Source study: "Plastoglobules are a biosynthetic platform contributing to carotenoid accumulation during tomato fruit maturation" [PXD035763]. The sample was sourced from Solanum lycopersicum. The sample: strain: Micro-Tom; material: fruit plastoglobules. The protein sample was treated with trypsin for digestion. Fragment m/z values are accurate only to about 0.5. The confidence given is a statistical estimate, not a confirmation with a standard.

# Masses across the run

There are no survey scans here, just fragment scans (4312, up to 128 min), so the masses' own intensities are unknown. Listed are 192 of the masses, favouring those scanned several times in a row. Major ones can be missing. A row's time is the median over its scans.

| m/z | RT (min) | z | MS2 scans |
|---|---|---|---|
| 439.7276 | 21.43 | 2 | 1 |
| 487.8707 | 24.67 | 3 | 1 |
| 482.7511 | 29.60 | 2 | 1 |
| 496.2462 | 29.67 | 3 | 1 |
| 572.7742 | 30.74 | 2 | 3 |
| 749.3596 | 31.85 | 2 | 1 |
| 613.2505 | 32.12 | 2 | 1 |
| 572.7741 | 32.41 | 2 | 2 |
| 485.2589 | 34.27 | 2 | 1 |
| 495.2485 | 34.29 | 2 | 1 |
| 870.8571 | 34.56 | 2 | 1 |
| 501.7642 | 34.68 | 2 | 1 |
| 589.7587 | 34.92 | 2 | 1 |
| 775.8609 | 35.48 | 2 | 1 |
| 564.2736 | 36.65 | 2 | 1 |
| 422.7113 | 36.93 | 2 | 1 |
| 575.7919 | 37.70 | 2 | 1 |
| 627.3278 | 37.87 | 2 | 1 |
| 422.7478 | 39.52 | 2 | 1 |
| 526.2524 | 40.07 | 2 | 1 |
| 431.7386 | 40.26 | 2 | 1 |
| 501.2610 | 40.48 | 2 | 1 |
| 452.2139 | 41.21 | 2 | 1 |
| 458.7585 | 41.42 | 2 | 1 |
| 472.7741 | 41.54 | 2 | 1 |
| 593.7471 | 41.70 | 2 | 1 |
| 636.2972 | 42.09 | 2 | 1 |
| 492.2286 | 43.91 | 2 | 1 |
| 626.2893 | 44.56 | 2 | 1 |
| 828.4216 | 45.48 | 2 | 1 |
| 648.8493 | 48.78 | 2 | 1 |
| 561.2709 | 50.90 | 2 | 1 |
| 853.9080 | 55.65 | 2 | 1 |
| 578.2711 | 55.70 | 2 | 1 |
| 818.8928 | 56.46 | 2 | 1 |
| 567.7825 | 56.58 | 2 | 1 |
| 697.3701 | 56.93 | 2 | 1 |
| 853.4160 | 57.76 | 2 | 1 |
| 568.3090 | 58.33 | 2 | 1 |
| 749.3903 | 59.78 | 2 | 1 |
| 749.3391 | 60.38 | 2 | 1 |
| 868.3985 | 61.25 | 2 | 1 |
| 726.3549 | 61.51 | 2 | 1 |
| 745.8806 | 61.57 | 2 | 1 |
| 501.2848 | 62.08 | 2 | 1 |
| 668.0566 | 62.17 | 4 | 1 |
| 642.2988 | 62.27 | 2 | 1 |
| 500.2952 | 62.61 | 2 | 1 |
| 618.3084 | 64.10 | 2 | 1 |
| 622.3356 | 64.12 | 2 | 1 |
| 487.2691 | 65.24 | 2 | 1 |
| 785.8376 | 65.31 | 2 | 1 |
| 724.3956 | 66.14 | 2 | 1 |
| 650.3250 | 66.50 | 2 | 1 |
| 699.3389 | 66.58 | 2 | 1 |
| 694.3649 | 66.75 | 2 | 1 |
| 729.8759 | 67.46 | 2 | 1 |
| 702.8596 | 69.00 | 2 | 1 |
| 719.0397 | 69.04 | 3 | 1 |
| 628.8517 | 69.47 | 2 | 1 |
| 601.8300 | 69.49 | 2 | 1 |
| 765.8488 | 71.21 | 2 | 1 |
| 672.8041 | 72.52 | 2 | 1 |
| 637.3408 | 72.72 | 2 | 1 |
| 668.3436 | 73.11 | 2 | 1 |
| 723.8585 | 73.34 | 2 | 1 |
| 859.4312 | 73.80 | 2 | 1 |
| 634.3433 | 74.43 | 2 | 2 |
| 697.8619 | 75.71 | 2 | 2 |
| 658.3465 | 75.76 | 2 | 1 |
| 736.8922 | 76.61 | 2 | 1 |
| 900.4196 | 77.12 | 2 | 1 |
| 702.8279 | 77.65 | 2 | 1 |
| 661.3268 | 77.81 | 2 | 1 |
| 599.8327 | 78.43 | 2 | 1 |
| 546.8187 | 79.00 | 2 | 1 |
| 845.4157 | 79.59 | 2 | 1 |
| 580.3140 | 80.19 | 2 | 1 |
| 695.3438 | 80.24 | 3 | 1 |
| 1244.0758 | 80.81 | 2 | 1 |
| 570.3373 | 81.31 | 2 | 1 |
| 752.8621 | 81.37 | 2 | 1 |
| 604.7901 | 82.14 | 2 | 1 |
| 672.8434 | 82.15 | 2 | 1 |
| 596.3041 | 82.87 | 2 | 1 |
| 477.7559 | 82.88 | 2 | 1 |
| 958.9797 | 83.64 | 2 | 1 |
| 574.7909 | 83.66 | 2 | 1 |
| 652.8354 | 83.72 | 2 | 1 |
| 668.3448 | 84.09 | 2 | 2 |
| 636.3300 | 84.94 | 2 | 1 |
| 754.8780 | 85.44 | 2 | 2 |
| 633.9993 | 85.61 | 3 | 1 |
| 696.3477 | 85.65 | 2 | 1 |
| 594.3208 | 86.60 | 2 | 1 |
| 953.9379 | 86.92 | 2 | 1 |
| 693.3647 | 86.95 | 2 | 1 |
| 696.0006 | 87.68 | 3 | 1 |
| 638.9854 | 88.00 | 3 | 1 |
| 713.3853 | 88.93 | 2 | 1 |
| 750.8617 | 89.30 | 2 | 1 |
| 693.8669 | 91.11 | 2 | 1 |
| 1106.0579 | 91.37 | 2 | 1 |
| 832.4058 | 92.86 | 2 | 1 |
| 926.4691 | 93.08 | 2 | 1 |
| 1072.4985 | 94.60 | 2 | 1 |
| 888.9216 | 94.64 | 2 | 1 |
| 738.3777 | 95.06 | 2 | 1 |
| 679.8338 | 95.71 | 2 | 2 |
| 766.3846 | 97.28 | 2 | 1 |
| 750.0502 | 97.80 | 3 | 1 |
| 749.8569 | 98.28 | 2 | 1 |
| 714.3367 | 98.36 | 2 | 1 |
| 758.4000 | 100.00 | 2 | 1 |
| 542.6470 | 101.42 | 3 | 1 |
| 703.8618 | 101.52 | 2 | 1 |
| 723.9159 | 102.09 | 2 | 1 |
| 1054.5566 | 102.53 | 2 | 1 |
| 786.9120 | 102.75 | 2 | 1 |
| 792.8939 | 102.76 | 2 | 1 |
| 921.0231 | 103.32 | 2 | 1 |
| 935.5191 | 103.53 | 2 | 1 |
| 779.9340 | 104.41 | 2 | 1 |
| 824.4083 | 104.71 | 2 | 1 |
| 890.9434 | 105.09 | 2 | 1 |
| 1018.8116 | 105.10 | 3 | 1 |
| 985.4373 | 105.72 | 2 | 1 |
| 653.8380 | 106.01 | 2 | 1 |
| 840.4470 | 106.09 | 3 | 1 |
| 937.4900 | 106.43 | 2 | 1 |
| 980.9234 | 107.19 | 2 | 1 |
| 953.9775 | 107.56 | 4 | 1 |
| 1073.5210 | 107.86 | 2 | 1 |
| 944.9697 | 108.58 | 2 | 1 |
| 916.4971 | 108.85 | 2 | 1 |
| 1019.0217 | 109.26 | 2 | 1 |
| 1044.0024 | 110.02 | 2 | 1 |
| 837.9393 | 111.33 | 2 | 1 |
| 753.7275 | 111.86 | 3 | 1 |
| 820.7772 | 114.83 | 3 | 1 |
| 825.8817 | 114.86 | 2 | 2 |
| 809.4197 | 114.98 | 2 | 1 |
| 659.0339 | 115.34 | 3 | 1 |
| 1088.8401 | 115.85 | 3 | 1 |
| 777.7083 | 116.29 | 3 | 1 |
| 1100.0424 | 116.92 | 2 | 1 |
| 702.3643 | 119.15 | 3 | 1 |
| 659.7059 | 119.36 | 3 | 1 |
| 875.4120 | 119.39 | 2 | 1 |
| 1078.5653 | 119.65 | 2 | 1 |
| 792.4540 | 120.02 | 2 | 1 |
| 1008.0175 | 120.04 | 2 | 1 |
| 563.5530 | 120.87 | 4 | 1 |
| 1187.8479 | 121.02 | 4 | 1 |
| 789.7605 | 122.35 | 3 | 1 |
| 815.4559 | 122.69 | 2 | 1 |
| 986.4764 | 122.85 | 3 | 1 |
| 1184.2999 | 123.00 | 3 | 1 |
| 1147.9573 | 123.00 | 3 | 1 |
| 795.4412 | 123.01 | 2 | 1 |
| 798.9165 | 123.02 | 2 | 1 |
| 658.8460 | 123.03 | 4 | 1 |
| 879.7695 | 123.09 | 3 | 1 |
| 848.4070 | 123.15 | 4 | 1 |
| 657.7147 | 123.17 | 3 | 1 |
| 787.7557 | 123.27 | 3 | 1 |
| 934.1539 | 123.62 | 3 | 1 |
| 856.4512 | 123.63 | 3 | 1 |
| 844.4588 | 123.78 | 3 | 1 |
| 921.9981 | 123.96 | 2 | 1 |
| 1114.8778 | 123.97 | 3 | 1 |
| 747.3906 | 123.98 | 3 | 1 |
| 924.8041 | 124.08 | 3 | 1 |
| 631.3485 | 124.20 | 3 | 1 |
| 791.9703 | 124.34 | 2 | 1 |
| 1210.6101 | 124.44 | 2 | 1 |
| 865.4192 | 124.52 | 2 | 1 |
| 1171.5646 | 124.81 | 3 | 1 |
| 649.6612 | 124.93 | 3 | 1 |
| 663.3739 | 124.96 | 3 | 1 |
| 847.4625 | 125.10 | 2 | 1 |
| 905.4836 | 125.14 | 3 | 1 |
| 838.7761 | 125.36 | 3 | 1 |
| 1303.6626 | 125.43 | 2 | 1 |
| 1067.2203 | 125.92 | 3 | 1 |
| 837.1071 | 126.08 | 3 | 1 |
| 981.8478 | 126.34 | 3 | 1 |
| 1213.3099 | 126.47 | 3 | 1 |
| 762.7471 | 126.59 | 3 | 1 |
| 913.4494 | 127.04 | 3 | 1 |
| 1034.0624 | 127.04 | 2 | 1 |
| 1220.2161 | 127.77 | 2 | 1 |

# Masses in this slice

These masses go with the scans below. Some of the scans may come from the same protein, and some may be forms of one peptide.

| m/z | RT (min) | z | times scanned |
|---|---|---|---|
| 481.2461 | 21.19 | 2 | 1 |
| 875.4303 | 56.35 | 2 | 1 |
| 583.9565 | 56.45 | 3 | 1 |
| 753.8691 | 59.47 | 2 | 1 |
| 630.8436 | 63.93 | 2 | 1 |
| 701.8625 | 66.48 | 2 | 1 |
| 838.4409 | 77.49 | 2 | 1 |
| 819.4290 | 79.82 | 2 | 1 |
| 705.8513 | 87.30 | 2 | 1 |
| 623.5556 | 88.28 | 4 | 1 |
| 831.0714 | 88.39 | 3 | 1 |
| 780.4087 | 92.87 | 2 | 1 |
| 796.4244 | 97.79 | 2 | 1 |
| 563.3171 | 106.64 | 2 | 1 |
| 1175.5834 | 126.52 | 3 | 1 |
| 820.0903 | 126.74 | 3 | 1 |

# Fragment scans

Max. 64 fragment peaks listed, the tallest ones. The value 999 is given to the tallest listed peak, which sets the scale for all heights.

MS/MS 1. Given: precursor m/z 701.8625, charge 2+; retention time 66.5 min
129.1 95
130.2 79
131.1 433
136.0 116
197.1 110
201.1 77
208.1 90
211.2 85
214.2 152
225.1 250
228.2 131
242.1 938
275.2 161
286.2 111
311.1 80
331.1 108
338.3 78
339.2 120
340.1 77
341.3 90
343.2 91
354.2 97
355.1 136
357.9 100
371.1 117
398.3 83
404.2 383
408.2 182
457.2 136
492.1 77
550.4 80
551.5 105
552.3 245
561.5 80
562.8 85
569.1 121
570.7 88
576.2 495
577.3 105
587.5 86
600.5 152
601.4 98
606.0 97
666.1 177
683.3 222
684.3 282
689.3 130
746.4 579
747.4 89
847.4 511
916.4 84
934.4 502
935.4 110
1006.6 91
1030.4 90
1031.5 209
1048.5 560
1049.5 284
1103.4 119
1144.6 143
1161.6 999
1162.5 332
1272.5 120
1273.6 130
Leading candidate: LQLNSTGLGDEGAK
Estimated probability: 99%
Could also be: none close
Interpreted peaks:
129.1: y1-H2O
201.1: y2-NH3
214.2: a2
225.1: b2-NH3
242.1: b2
275.2: y3
338.3: b3-NH3
355.1: b3
404.2: y4
576.2: y6
577.3: y6 M+1
689.3: y7
746.4: y8
747.4: y8 M+1
847.4: y9
916.4: y10-H2O
934.4: y10
935.4: y10 M+1
1030.4: y11-H2O
1048.5: y11
1049.5: y11 M+1
1144.6: y12-NH3
1161.6: y12
1162.5: y12 M+1

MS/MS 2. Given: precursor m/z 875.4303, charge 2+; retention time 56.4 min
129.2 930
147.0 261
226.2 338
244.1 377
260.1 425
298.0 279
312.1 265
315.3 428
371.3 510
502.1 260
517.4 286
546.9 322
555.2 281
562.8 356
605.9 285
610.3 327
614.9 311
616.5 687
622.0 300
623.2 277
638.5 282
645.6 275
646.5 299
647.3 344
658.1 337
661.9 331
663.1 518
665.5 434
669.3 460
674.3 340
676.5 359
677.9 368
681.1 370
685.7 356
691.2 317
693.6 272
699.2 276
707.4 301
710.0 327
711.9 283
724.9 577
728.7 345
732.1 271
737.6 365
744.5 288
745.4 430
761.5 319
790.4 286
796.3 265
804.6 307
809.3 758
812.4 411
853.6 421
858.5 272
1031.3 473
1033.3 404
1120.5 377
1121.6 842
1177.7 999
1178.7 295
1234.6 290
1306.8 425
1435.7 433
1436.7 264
Leading candidate: DKAEEGPVDYEKEIK
Estimated probability: 99%
Could also be: none close
Interpreted peaks:
129.2: y1-H2O
147.0: y1
226.2: b2-H2O
244.1: b2
260.1: y2
298.0: b3-NH3
315.3: b3
517.4: y4
555.2: b5-H2O
646.5: y5
809.3: y6
1120.5: y9
1177.7: y10
1178.7: y10 M+1
1306.8: y11
1435.7: y12
1436.7: y12 M+1

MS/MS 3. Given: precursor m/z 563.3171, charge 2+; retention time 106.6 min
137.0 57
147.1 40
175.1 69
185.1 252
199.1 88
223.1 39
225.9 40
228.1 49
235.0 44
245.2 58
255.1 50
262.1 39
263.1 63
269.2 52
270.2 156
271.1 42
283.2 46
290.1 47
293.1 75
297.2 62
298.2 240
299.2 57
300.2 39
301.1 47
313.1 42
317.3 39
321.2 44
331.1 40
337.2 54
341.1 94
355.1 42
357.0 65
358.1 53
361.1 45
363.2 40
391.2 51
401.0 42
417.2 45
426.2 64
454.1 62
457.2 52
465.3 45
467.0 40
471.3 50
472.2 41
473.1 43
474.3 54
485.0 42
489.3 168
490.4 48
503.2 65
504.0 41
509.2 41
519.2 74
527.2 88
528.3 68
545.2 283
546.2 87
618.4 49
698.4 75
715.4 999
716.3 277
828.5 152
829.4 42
Leading candidate: [+42.0106]-AALIPENLSR
Estimated probability: 99%
Could also be: none close
Interpreted peaks:
175.1: y1
185.1: b2
245.2: y2-NH3
262.1: y2
270.2: a3
298.2: b3
489.3: y4
618.4: y5
715.4: y6
716.3: y6 M+1
828.5: y7
829.4: y7 M+1

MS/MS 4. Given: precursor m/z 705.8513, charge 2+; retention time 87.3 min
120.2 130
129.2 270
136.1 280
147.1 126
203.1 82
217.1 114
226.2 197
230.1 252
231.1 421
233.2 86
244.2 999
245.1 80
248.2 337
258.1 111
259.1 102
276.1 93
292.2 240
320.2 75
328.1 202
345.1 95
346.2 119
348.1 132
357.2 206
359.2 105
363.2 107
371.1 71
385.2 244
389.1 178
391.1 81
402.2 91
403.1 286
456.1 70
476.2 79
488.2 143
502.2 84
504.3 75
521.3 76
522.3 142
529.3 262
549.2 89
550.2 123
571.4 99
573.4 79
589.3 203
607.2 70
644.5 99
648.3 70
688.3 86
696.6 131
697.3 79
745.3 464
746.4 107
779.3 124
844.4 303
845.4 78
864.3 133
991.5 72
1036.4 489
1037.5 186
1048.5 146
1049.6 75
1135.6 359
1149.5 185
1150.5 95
Leading candidate: QFSGFVTDGDIPK
Estimated probability: 99%
Could also be: none close
Interpreted peaks:
129.2: y1-H2O
147.1: y1
226.2: y2-H2O
244.2: y2
248.2: a2
258.1: b2-H2O
276.1: b2
345.1: b3-H2O
346.2: b3-NH3
357.2: y3
363.2: b3
402.2: b4-H2O
403.1: b4-NH3
529.3: y5
549.2: b5-H2O
550.2: b5-NH3
644.5: y6
648.3: b6-H2O
745.3: y7
746.4: y7 M+1
844.4: y8
845.4: y8 M+1
864.3: b8-H2O
991.5: y9
1036.4: b10-H2O
1037.5: b10-H2O M+1
1048.5: y10
1049.6: y10 M+1
1135.6: y11
1149.5: b11-H2O

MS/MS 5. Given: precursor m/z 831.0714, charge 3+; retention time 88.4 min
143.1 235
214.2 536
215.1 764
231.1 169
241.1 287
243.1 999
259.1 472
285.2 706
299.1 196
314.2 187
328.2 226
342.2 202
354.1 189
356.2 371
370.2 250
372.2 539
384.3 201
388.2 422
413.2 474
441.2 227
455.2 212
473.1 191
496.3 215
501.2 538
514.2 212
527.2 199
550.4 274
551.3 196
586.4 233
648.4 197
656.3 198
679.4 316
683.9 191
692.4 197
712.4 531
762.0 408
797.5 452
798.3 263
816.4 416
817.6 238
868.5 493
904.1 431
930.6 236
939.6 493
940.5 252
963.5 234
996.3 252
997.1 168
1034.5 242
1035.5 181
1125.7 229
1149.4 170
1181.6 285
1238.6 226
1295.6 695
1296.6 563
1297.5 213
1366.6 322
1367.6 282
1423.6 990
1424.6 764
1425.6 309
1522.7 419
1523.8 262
Leading candidate: IEEEIAAAAAVGAGGFAFHEHHEK
Estimated probability: 99%
Could also be: none close
Interpreted peaks:
215.1: a2
243.1: b2
354.1: b3-H2O
372.2: b3
413.2: y3
501.2: b4
550.4: y4
586.4: a5
648.4: y11++
679.4: y5
683.9: y12++
712.4: y13++
762.0: y14++
797.5: y15++
816.4: y6
868.5: y17++
904.1: y18++
930.6: y19-H2O++
939.6: y19++
963.5: y7
996.3: y20++
1034.5: y8
1035.5: y8 M+1
1125.7: b12
1181.6: y9
1238.6: y10
1295.6: y11
1296.6: y11 M+1
1366.6: y12
1367.6: y12 M+1
1423.6: y13
1424.6: y13 M+1
1522.7: y14
1523.8: y14 M+1

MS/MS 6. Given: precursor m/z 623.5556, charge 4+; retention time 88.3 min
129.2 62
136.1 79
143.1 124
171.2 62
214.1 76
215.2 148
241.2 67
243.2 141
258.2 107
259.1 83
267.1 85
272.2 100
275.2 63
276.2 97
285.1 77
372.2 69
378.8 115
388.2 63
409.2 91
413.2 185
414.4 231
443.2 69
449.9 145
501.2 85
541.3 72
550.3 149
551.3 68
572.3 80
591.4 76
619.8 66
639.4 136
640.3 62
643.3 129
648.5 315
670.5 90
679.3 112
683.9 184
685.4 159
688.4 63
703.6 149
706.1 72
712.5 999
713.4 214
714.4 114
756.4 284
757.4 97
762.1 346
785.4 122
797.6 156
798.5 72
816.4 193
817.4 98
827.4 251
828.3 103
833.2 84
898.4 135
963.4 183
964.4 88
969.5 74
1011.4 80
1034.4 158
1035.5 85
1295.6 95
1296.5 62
The same neutral mass as scan 5, in a different charge state and at about the same time. Shared peaks include scan 5's y7, y8, y11, y11++, y12++, y13++, y14++ and y15++.
Leading candidate: IEEEIAAAAAVGAGGFAFHEHHEK
Estimated probability: 99%
Could also be: none close
Interpreted peaks:
129.2: y1-H2O
215.2: a2
243.2: b2
258.2: y2-H2O
276.2: y2
372.2: b3
378.8: b7++
413.2: y3
414.4: b8++
501.2: b4
550.3: y4
551.3: y4 M+1
591.4: y9++
619.8: y10++
648.5: y11++
679.3: y5
683.9: y12++
685.4: b6
703.6: y13-H2O++
712.5: y13++
756.4: b7
757.4: b7 M+1
762.1: y14++
797.6: y15++
816.4: y6
817.4: y6 M+1
827.4: b8
828.3: b8 M+1
833.2: y16++
898.4: b9
963.4: y7
964.4: y7 M+1
969.5: b10
1034.4: y8
1035.5: y8 M+1
1295.6: y11
1296.5: y11 M+1

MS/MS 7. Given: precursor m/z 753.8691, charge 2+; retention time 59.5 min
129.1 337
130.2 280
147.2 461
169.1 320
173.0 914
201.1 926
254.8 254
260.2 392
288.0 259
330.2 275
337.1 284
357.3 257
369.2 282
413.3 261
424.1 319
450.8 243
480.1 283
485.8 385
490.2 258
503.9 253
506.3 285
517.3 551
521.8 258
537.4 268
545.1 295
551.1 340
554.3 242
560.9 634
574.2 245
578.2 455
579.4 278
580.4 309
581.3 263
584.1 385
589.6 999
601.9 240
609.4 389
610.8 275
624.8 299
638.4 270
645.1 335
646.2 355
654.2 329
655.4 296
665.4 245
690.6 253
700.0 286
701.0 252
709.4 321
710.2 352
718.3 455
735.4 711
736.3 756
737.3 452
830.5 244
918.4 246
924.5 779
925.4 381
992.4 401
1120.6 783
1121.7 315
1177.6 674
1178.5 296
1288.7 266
Against scan 2, the neutral mass is about 243.12 Da lighter. Recurring here: scan 2's y1, y2, y4, y5, y9 and y10.
Leading candidate: AEEGPVDYEKEIK
Estimated probability: 99%
Could also be: none close
Interpreted peaks:
129.1: y1-H2O
147.2: y1
173.0: a2
201.1: b2
260.2: y2
330.2: b3
369.2: b4-H2O
517.3: y4
560.9: y9++
589.6: y10++
646.2: y5
718.3: y12++
924.5: y7
925.4: y7 M+1
1120.6: y9
1121.7: y9 M+1
1177.6: y10
1178.5: y10 M+1
1288.7: y11-H2O

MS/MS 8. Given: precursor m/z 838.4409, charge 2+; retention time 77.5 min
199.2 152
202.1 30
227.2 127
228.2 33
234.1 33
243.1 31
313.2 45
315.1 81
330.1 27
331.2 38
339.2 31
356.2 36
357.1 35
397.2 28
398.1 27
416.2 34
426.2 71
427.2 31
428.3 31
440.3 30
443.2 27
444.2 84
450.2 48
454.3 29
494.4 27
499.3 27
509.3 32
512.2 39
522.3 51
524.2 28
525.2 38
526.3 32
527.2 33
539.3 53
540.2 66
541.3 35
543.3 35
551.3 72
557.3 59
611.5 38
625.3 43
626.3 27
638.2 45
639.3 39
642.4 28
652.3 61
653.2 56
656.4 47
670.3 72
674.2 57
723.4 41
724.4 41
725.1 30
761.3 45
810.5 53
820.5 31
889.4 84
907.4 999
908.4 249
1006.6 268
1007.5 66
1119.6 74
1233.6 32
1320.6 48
Leading candidate: LLESNLVPSATTSESK
Estimated probability: 99%
Could also be: none close
Interpreted peaks:
199.2: a2
227.2: b2
234.1: y2
356.2: b3
443.2: b4
450.2: y4
454.3: y9++
539.3: b5-H2O
540.2: b5-NH3
551.3: y5
557.3: b5
642.4: a6
670.3: b6
723.4: y7
810.5: y8
889.4: y9-H2O
907.4: y9
908.4: y9 M+1
1006.6: y10 or b10-H2O
1119.6: y11
1233.6: y12
1320.6: y13

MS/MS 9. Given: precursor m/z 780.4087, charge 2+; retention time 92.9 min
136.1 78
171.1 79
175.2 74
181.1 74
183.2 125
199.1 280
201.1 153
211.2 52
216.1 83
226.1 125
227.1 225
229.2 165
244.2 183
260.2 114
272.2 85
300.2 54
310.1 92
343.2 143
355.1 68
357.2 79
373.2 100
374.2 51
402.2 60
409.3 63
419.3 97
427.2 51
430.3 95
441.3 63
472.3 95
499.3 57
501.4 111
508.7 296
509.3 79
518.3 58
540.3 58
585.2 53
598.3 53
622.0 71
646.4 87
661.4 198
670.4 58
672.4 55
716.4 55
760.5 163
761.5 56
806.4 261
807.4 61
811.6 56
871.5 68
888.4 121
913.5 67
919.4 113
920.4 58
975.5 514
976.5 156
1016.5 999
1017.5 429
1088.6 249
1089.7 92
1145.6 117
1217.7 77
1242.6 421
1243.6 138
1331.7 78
Leading candidate: VENELSQVC[+57.0215]AGILK
Estimated probability: 99%
Could also be: none close
Interpreted peaks:
201.1: a2
211.2: b2-H2O
229.2: b2
260.2: y2
343.2: b3
373.2: y3
430.3: y4
472.3: b4
501.4: y5
585.2: b5
661.4: y6
672.4: b6
760.5: y7
761.5: y7 M+1
888.4: y8
975.5: y9
976.5: y9 M+1
1088.6: y10
1089.7: y10 M+1
1217.7: y11
1331.7: y12

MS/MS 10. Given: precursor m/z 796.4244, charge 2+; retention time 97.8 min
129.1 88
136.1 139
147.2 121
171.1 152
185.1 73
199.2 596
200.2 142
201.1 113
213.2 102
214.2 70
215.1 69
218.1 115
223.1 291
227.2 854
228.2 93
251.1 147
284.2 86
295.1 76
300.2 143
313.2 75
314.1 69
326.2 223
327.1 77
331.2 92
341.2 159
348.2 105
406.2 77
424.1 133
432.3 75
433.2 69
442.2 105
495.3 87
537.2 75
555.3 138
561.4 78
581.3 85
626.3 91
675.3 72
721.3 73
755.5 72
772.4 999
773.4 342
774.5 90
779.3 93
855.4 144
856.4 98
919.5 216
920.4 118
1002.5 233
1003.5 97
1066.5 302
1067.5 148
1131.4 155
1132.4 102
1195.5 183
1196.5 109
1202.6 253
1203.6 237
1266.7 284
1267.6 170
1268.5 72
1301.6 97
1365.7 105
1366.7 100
Leading candidate: LLVAEFM[+15.9949]PNETLAK
Estimated probability: 99%
Could also be: none close
Interpreted peaks:
129.1: y1-H2O
147.2: y1
199.2: a2
218.1: y2
227.2: b2
313.2: y3-H2O
326.2: b3
331.2: y3
432.3: y4
561.4: y5
675.3: y6
755.5: y7-NH3
772.4: y7
773.4: y7 M+1
919.5: y8
920.4: y8 M+1
1066.5: y9
1067.5: y9 M+1
1195.5: y10
1196.5: y10 M+1
1266.7: y11
1267.6: y11 M+1
1365.7: y12
1366.7: y12 M+1

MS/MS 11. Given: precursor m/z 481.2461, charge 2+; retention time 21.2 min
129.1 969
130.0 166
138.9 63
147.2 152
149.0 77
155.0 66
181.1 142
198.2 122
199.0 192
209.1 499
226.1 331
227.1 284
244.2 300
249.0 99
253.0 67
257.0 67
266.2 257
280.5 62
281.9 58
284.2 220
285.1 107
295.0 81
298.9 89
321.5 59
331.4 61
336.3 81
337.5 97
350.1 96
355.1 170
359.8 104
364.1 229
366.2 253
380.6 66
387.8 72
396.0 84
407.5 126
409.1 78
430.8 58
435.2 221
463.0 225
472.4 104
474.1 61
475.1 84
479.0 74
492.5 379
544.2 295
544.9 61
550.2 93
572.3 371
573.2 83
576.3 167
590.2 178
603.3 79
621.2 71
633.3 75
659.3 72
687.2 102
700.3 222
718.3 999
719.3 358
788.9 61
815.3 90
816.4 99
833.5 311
Leading candidate: KDPEHAHK
Estimated probability: 99%
Could also be: none close
Interpreted peaks:
129.1: y1-H2O
147.2: y1
226.1: b2-H2O
244.2: b2
266.2: y2-H2O
284.2: y2
355.1: y3
359.8: y6++
472.4: prec-H2O++
492.5: y4
590.2: b5-NH3
603.3: y5-H2O
621.2: y5
718.3: y6
719.3: y6 M+1
816.4: y7-NH3
833.5: y7

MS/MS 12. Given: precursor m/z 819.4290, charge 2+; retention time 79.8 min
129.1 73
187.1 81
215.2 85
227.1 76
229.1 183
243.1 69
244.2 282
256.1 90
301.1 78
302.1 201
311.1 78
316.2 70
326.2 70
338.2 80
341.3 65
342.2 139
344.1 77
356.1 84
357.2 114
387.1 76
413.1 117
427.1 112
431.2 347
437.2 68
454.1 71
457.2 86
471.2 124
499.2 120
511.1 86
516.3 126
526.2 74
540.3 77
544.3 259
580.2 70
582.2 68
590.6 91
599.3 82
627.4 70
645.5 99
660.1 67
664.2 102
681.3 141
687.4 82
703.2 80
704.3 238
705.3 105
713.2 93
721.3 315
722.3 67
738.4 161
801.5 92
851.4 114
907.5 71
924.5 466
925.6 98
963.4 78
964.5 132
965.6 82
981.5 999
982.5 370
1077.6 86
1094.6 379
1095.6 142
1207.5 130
Leading candidate: SDVELLGPNNQNLPK
Estimated probability: 99%
Could also be: none close
Interpreted peaks:
129.1: y1-H2O
227.1: y2-NH3
244.2: y2
302.1: b3
357.2: y3
413.1: b4-H2O
431.2: b4
471.2: y4
516.3: a5
526.2: b5-H2O
544.3: b5
582.2: y5-NH3
599.3: y5
713.2: y6
924.5: y8
925.6: y8 M+1
964.5: y9-NH3
965.6: y9-NH3 M+1
981.5: y9
982.5: y9 M+1
1077.6: y10-NH3
1094.6: y10
1095.6: y10 M+1
1207.5: y11

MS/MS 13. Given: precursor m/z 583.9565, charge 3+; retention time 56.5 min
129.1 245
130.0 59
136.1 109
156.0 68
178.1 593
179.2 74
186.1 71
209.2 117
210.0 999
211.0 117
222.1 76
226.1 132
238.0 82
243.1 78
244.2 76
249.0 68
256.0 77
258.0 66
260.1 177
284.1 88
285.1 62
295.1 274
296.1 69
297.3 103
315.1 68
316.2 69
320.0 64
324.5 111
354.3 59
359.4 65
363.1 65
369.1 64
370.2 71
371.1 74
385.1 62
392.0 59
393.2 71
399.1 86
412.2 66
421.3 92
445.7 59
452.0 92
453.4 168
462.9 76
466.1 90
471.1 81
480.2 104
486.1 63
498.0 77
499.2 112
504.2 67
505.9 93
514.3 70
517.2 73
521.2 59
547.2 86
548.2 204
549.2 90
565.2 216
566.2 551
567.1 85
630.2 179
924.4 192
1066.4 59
The same neutral mass as scan 2, in a different charge state and at about the same time. Recurring here: scan 2's b3, y2 and y4.
Leading candidate: DKAEEGPVDYEKEIK
Estimated probability: 99%
Could also be: none close
Interpreted peaks:
129.1: y1-H2O
136.1: Imm-Y
226.1: b2-H2O
260.1: y2
315.1: b3
471.1: b9++
517.2: y4
630.2: b6
924.4: y7

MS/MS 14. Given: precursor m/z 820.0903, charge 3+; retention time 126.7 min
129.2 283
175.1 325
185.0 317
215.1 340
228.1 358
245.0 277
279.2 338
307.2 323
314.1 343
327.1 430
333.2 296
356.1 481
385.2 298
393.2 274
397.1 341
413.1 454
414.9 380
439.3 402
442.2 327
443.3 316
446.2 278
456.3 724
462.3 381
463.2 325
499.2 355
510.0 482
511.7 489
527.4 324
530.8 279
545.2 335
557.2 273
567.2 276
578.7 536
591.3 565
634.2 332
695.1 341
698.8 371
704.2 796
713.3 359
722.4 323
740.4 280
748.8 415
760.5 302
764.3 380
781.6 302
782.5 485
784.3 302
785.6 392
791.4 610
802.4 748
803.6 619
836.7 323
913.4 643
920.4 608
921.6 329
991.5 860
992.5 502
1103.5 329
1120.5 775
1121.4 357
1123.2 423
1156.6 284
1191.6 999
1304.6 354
Leading candidate: QLVDVVGAMLQIAEAESLEEGTR
Estimated probability: 99%
Could also be: none close
Interpreted peaks:
175.1: y1
333.2: y3
456.3: b4
462.3: y4
591.3: y5
782.5: b8
791.4: y7
920.4: y8
991.5: y9
992.5: y9 M+1
1120.5: y10
1121.4: y10 M+1
1156.6: y22-H2O++
1191.6: y11
1304.6: y12

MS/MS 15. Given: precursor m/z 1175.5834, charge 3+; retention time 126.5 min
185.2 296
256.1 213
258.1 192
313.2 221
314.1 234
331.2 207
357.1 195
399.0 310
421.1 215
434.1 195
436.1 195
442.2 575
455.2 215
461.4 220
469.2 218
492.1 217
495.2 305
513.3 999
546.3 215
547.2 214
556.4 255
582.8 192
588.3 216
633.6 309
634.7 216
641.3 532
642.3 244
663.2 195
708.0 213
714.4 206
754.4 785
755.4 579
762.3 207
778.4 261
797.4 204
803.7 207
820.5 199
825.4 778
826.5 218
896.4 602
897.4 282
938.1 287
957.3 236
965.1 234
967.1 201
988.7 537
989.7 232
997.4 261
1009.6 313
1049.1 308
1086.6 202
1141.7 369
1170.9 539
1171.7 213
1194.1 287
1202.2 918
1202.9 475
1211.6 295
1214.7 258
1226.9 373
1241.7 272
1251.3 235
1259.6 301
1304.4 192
Leading candidate: [+42.0106]-AAEQAQLAAILGPDSAPFETLISHLM[+15.9949]SASNEQR
Estimated probability: 90%
Could also be: none close
Interpreted peaks:
185.2: b2
314.1: b3
442.2: b4
495.2: b5-H2O
513.3: b5
546.3: y4
641.3: b6
642.3: b6 M+1
754.4: b7
825.4: b8
826.5: b8 M+1
896.4: b9
897.4: b9 M+1
988.7: y17++
1009.6: b10
1202.2: y22++
1259.6: b13-NH3

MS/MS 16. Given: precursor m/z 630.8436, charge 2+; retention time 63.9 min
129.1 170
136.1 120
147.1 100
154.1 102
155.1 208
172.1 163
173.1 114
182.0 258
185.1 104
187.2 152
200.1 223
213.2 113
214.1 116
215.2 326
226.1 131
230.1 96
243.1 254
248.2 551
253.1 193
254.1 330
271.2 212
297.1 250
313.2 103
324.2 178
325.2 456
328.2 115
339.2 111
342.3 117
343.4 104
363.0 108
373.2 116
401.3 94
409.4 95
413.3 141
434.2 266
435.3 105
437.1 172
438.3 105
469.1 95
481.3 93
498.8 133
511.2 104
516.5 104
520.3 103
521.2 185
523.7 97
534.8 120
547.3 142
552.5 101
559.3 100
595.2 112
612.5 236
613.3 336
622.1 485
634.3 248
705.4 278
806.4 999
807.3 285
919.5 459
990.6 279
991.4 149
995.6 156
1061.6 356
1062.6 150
Leading candidate: QAAALTASIADTK
Estimated probability: 99%
Could also be: none close
Interpreted peaks:
129.1: y1-H2O
147.1: y1
172.1: a2
182.0: b2-H2O
200.1: b2
243.1: a3
248.2: y2
253.1: b3-H2O
254.1: b3-NH3
271.2: b3
324.2: b4-H2O
325.2: b4-NH3
342.3: b4
434.2: y4
435.3: y4 M+1
547.3: y5
622.1: prec-H2O++
634.3: y6
705.4: y7
806.4: y8
807.3: y8 M+1
919.5: y9
990.6: y10
991.4: y10 M+1
995.6: b11-H2O
1061.6: y11
1062.6: y11 M+1

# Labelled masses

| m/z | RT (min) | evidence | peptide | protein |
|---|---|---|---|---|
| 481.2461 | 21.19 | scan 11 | KDPEHAHK | ASR1 (or a close relative) |
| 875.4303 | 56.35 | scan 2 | DKAEEGPVDYEKEIK | ASR1 |
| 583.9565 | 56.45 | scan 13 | DKAEEGPVDYEKEIK | ASR1 |
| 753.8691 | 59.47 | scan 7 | AEEGPVDYEKEIK | ASR1 |
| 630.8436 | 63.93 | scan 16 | QAAALTASIADTK | Heme-binding protein 2 (A0A3Q7HE03) |
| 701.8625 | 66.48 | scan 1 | LQLNSTGLGDEGAK | Chloroplast envelope protein 1 (A0A3Q7H536) |
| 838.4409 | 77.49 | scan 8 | LLESNLVPSATTSESK | TFT10 |
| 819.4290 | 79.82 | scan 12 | SDVELLGPNNQNLPK | TOG domain-containing protein (A0A3Q7ED56) |
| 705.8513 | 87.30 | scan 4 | QFSGFVTDGDIPK | Heme-binding protein 2 (A0A3Q7HE03) |
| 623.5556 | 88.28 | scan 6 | IEEEIAAAAAVGAGGFAFHEHHEK | ASR1 |
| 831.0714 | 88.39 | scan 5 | IEEEIAAAAAVGAGGFAFHEHHEK | ASR1 |
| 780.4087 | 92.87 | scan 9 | VENELSQVC[+57.0215]AGILK | TFT10 |
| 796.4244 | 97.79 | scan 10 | LLVAEFM[+15.9949]PNETLAK | non-specific serine/threonine protein kinase (A0A3Q7IXT2) |
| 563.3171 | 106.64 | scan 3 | [+42.0106]-AALIPENLSR | TFT10 |
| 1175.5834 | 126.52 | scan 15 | [+42.0106]-AAEQAQLAAILGPDSAPFETLISHLM[+15.9949]SASNEQR | TOG domain-containing protein (A0A3Q7ED56) |
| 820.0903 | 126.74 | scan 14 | QLVDVVGAMLQIAEAESLEEGTR | TOG domain-containing protein (A0A3Q7ED56) |

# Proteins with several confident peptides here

- Scans 2, 5, 6, 7, 11 and 13: 4 peptides of Abscisic stress-ripening protein 1 (ASR1, Q08655). These scans cover residues 16-30, 59-66 and 69-92 of its 115 residues. 1 of the peptides could also come from a close relative.
- Scans 3, 8 and 9: 3 peptides of 14-3-3 protein 10 (TFT10, P93207). These scans cover residues 2-11 and 99-128 of its 252 residues.
- Scans 4 and 16: 2 peptides of Heme-binding protein 2 (LOC101255514, A0A3Q7HE03). These scans cover residues 150-175 of its 222 residues.
- Scans 12, 14 and 15: 3 peptides of TOG domain-containing protein (LOC101262450, A0A3Q7ED56). These scans cover residues 2-34, 264-286 and 1036-1050 of its 1111 residues.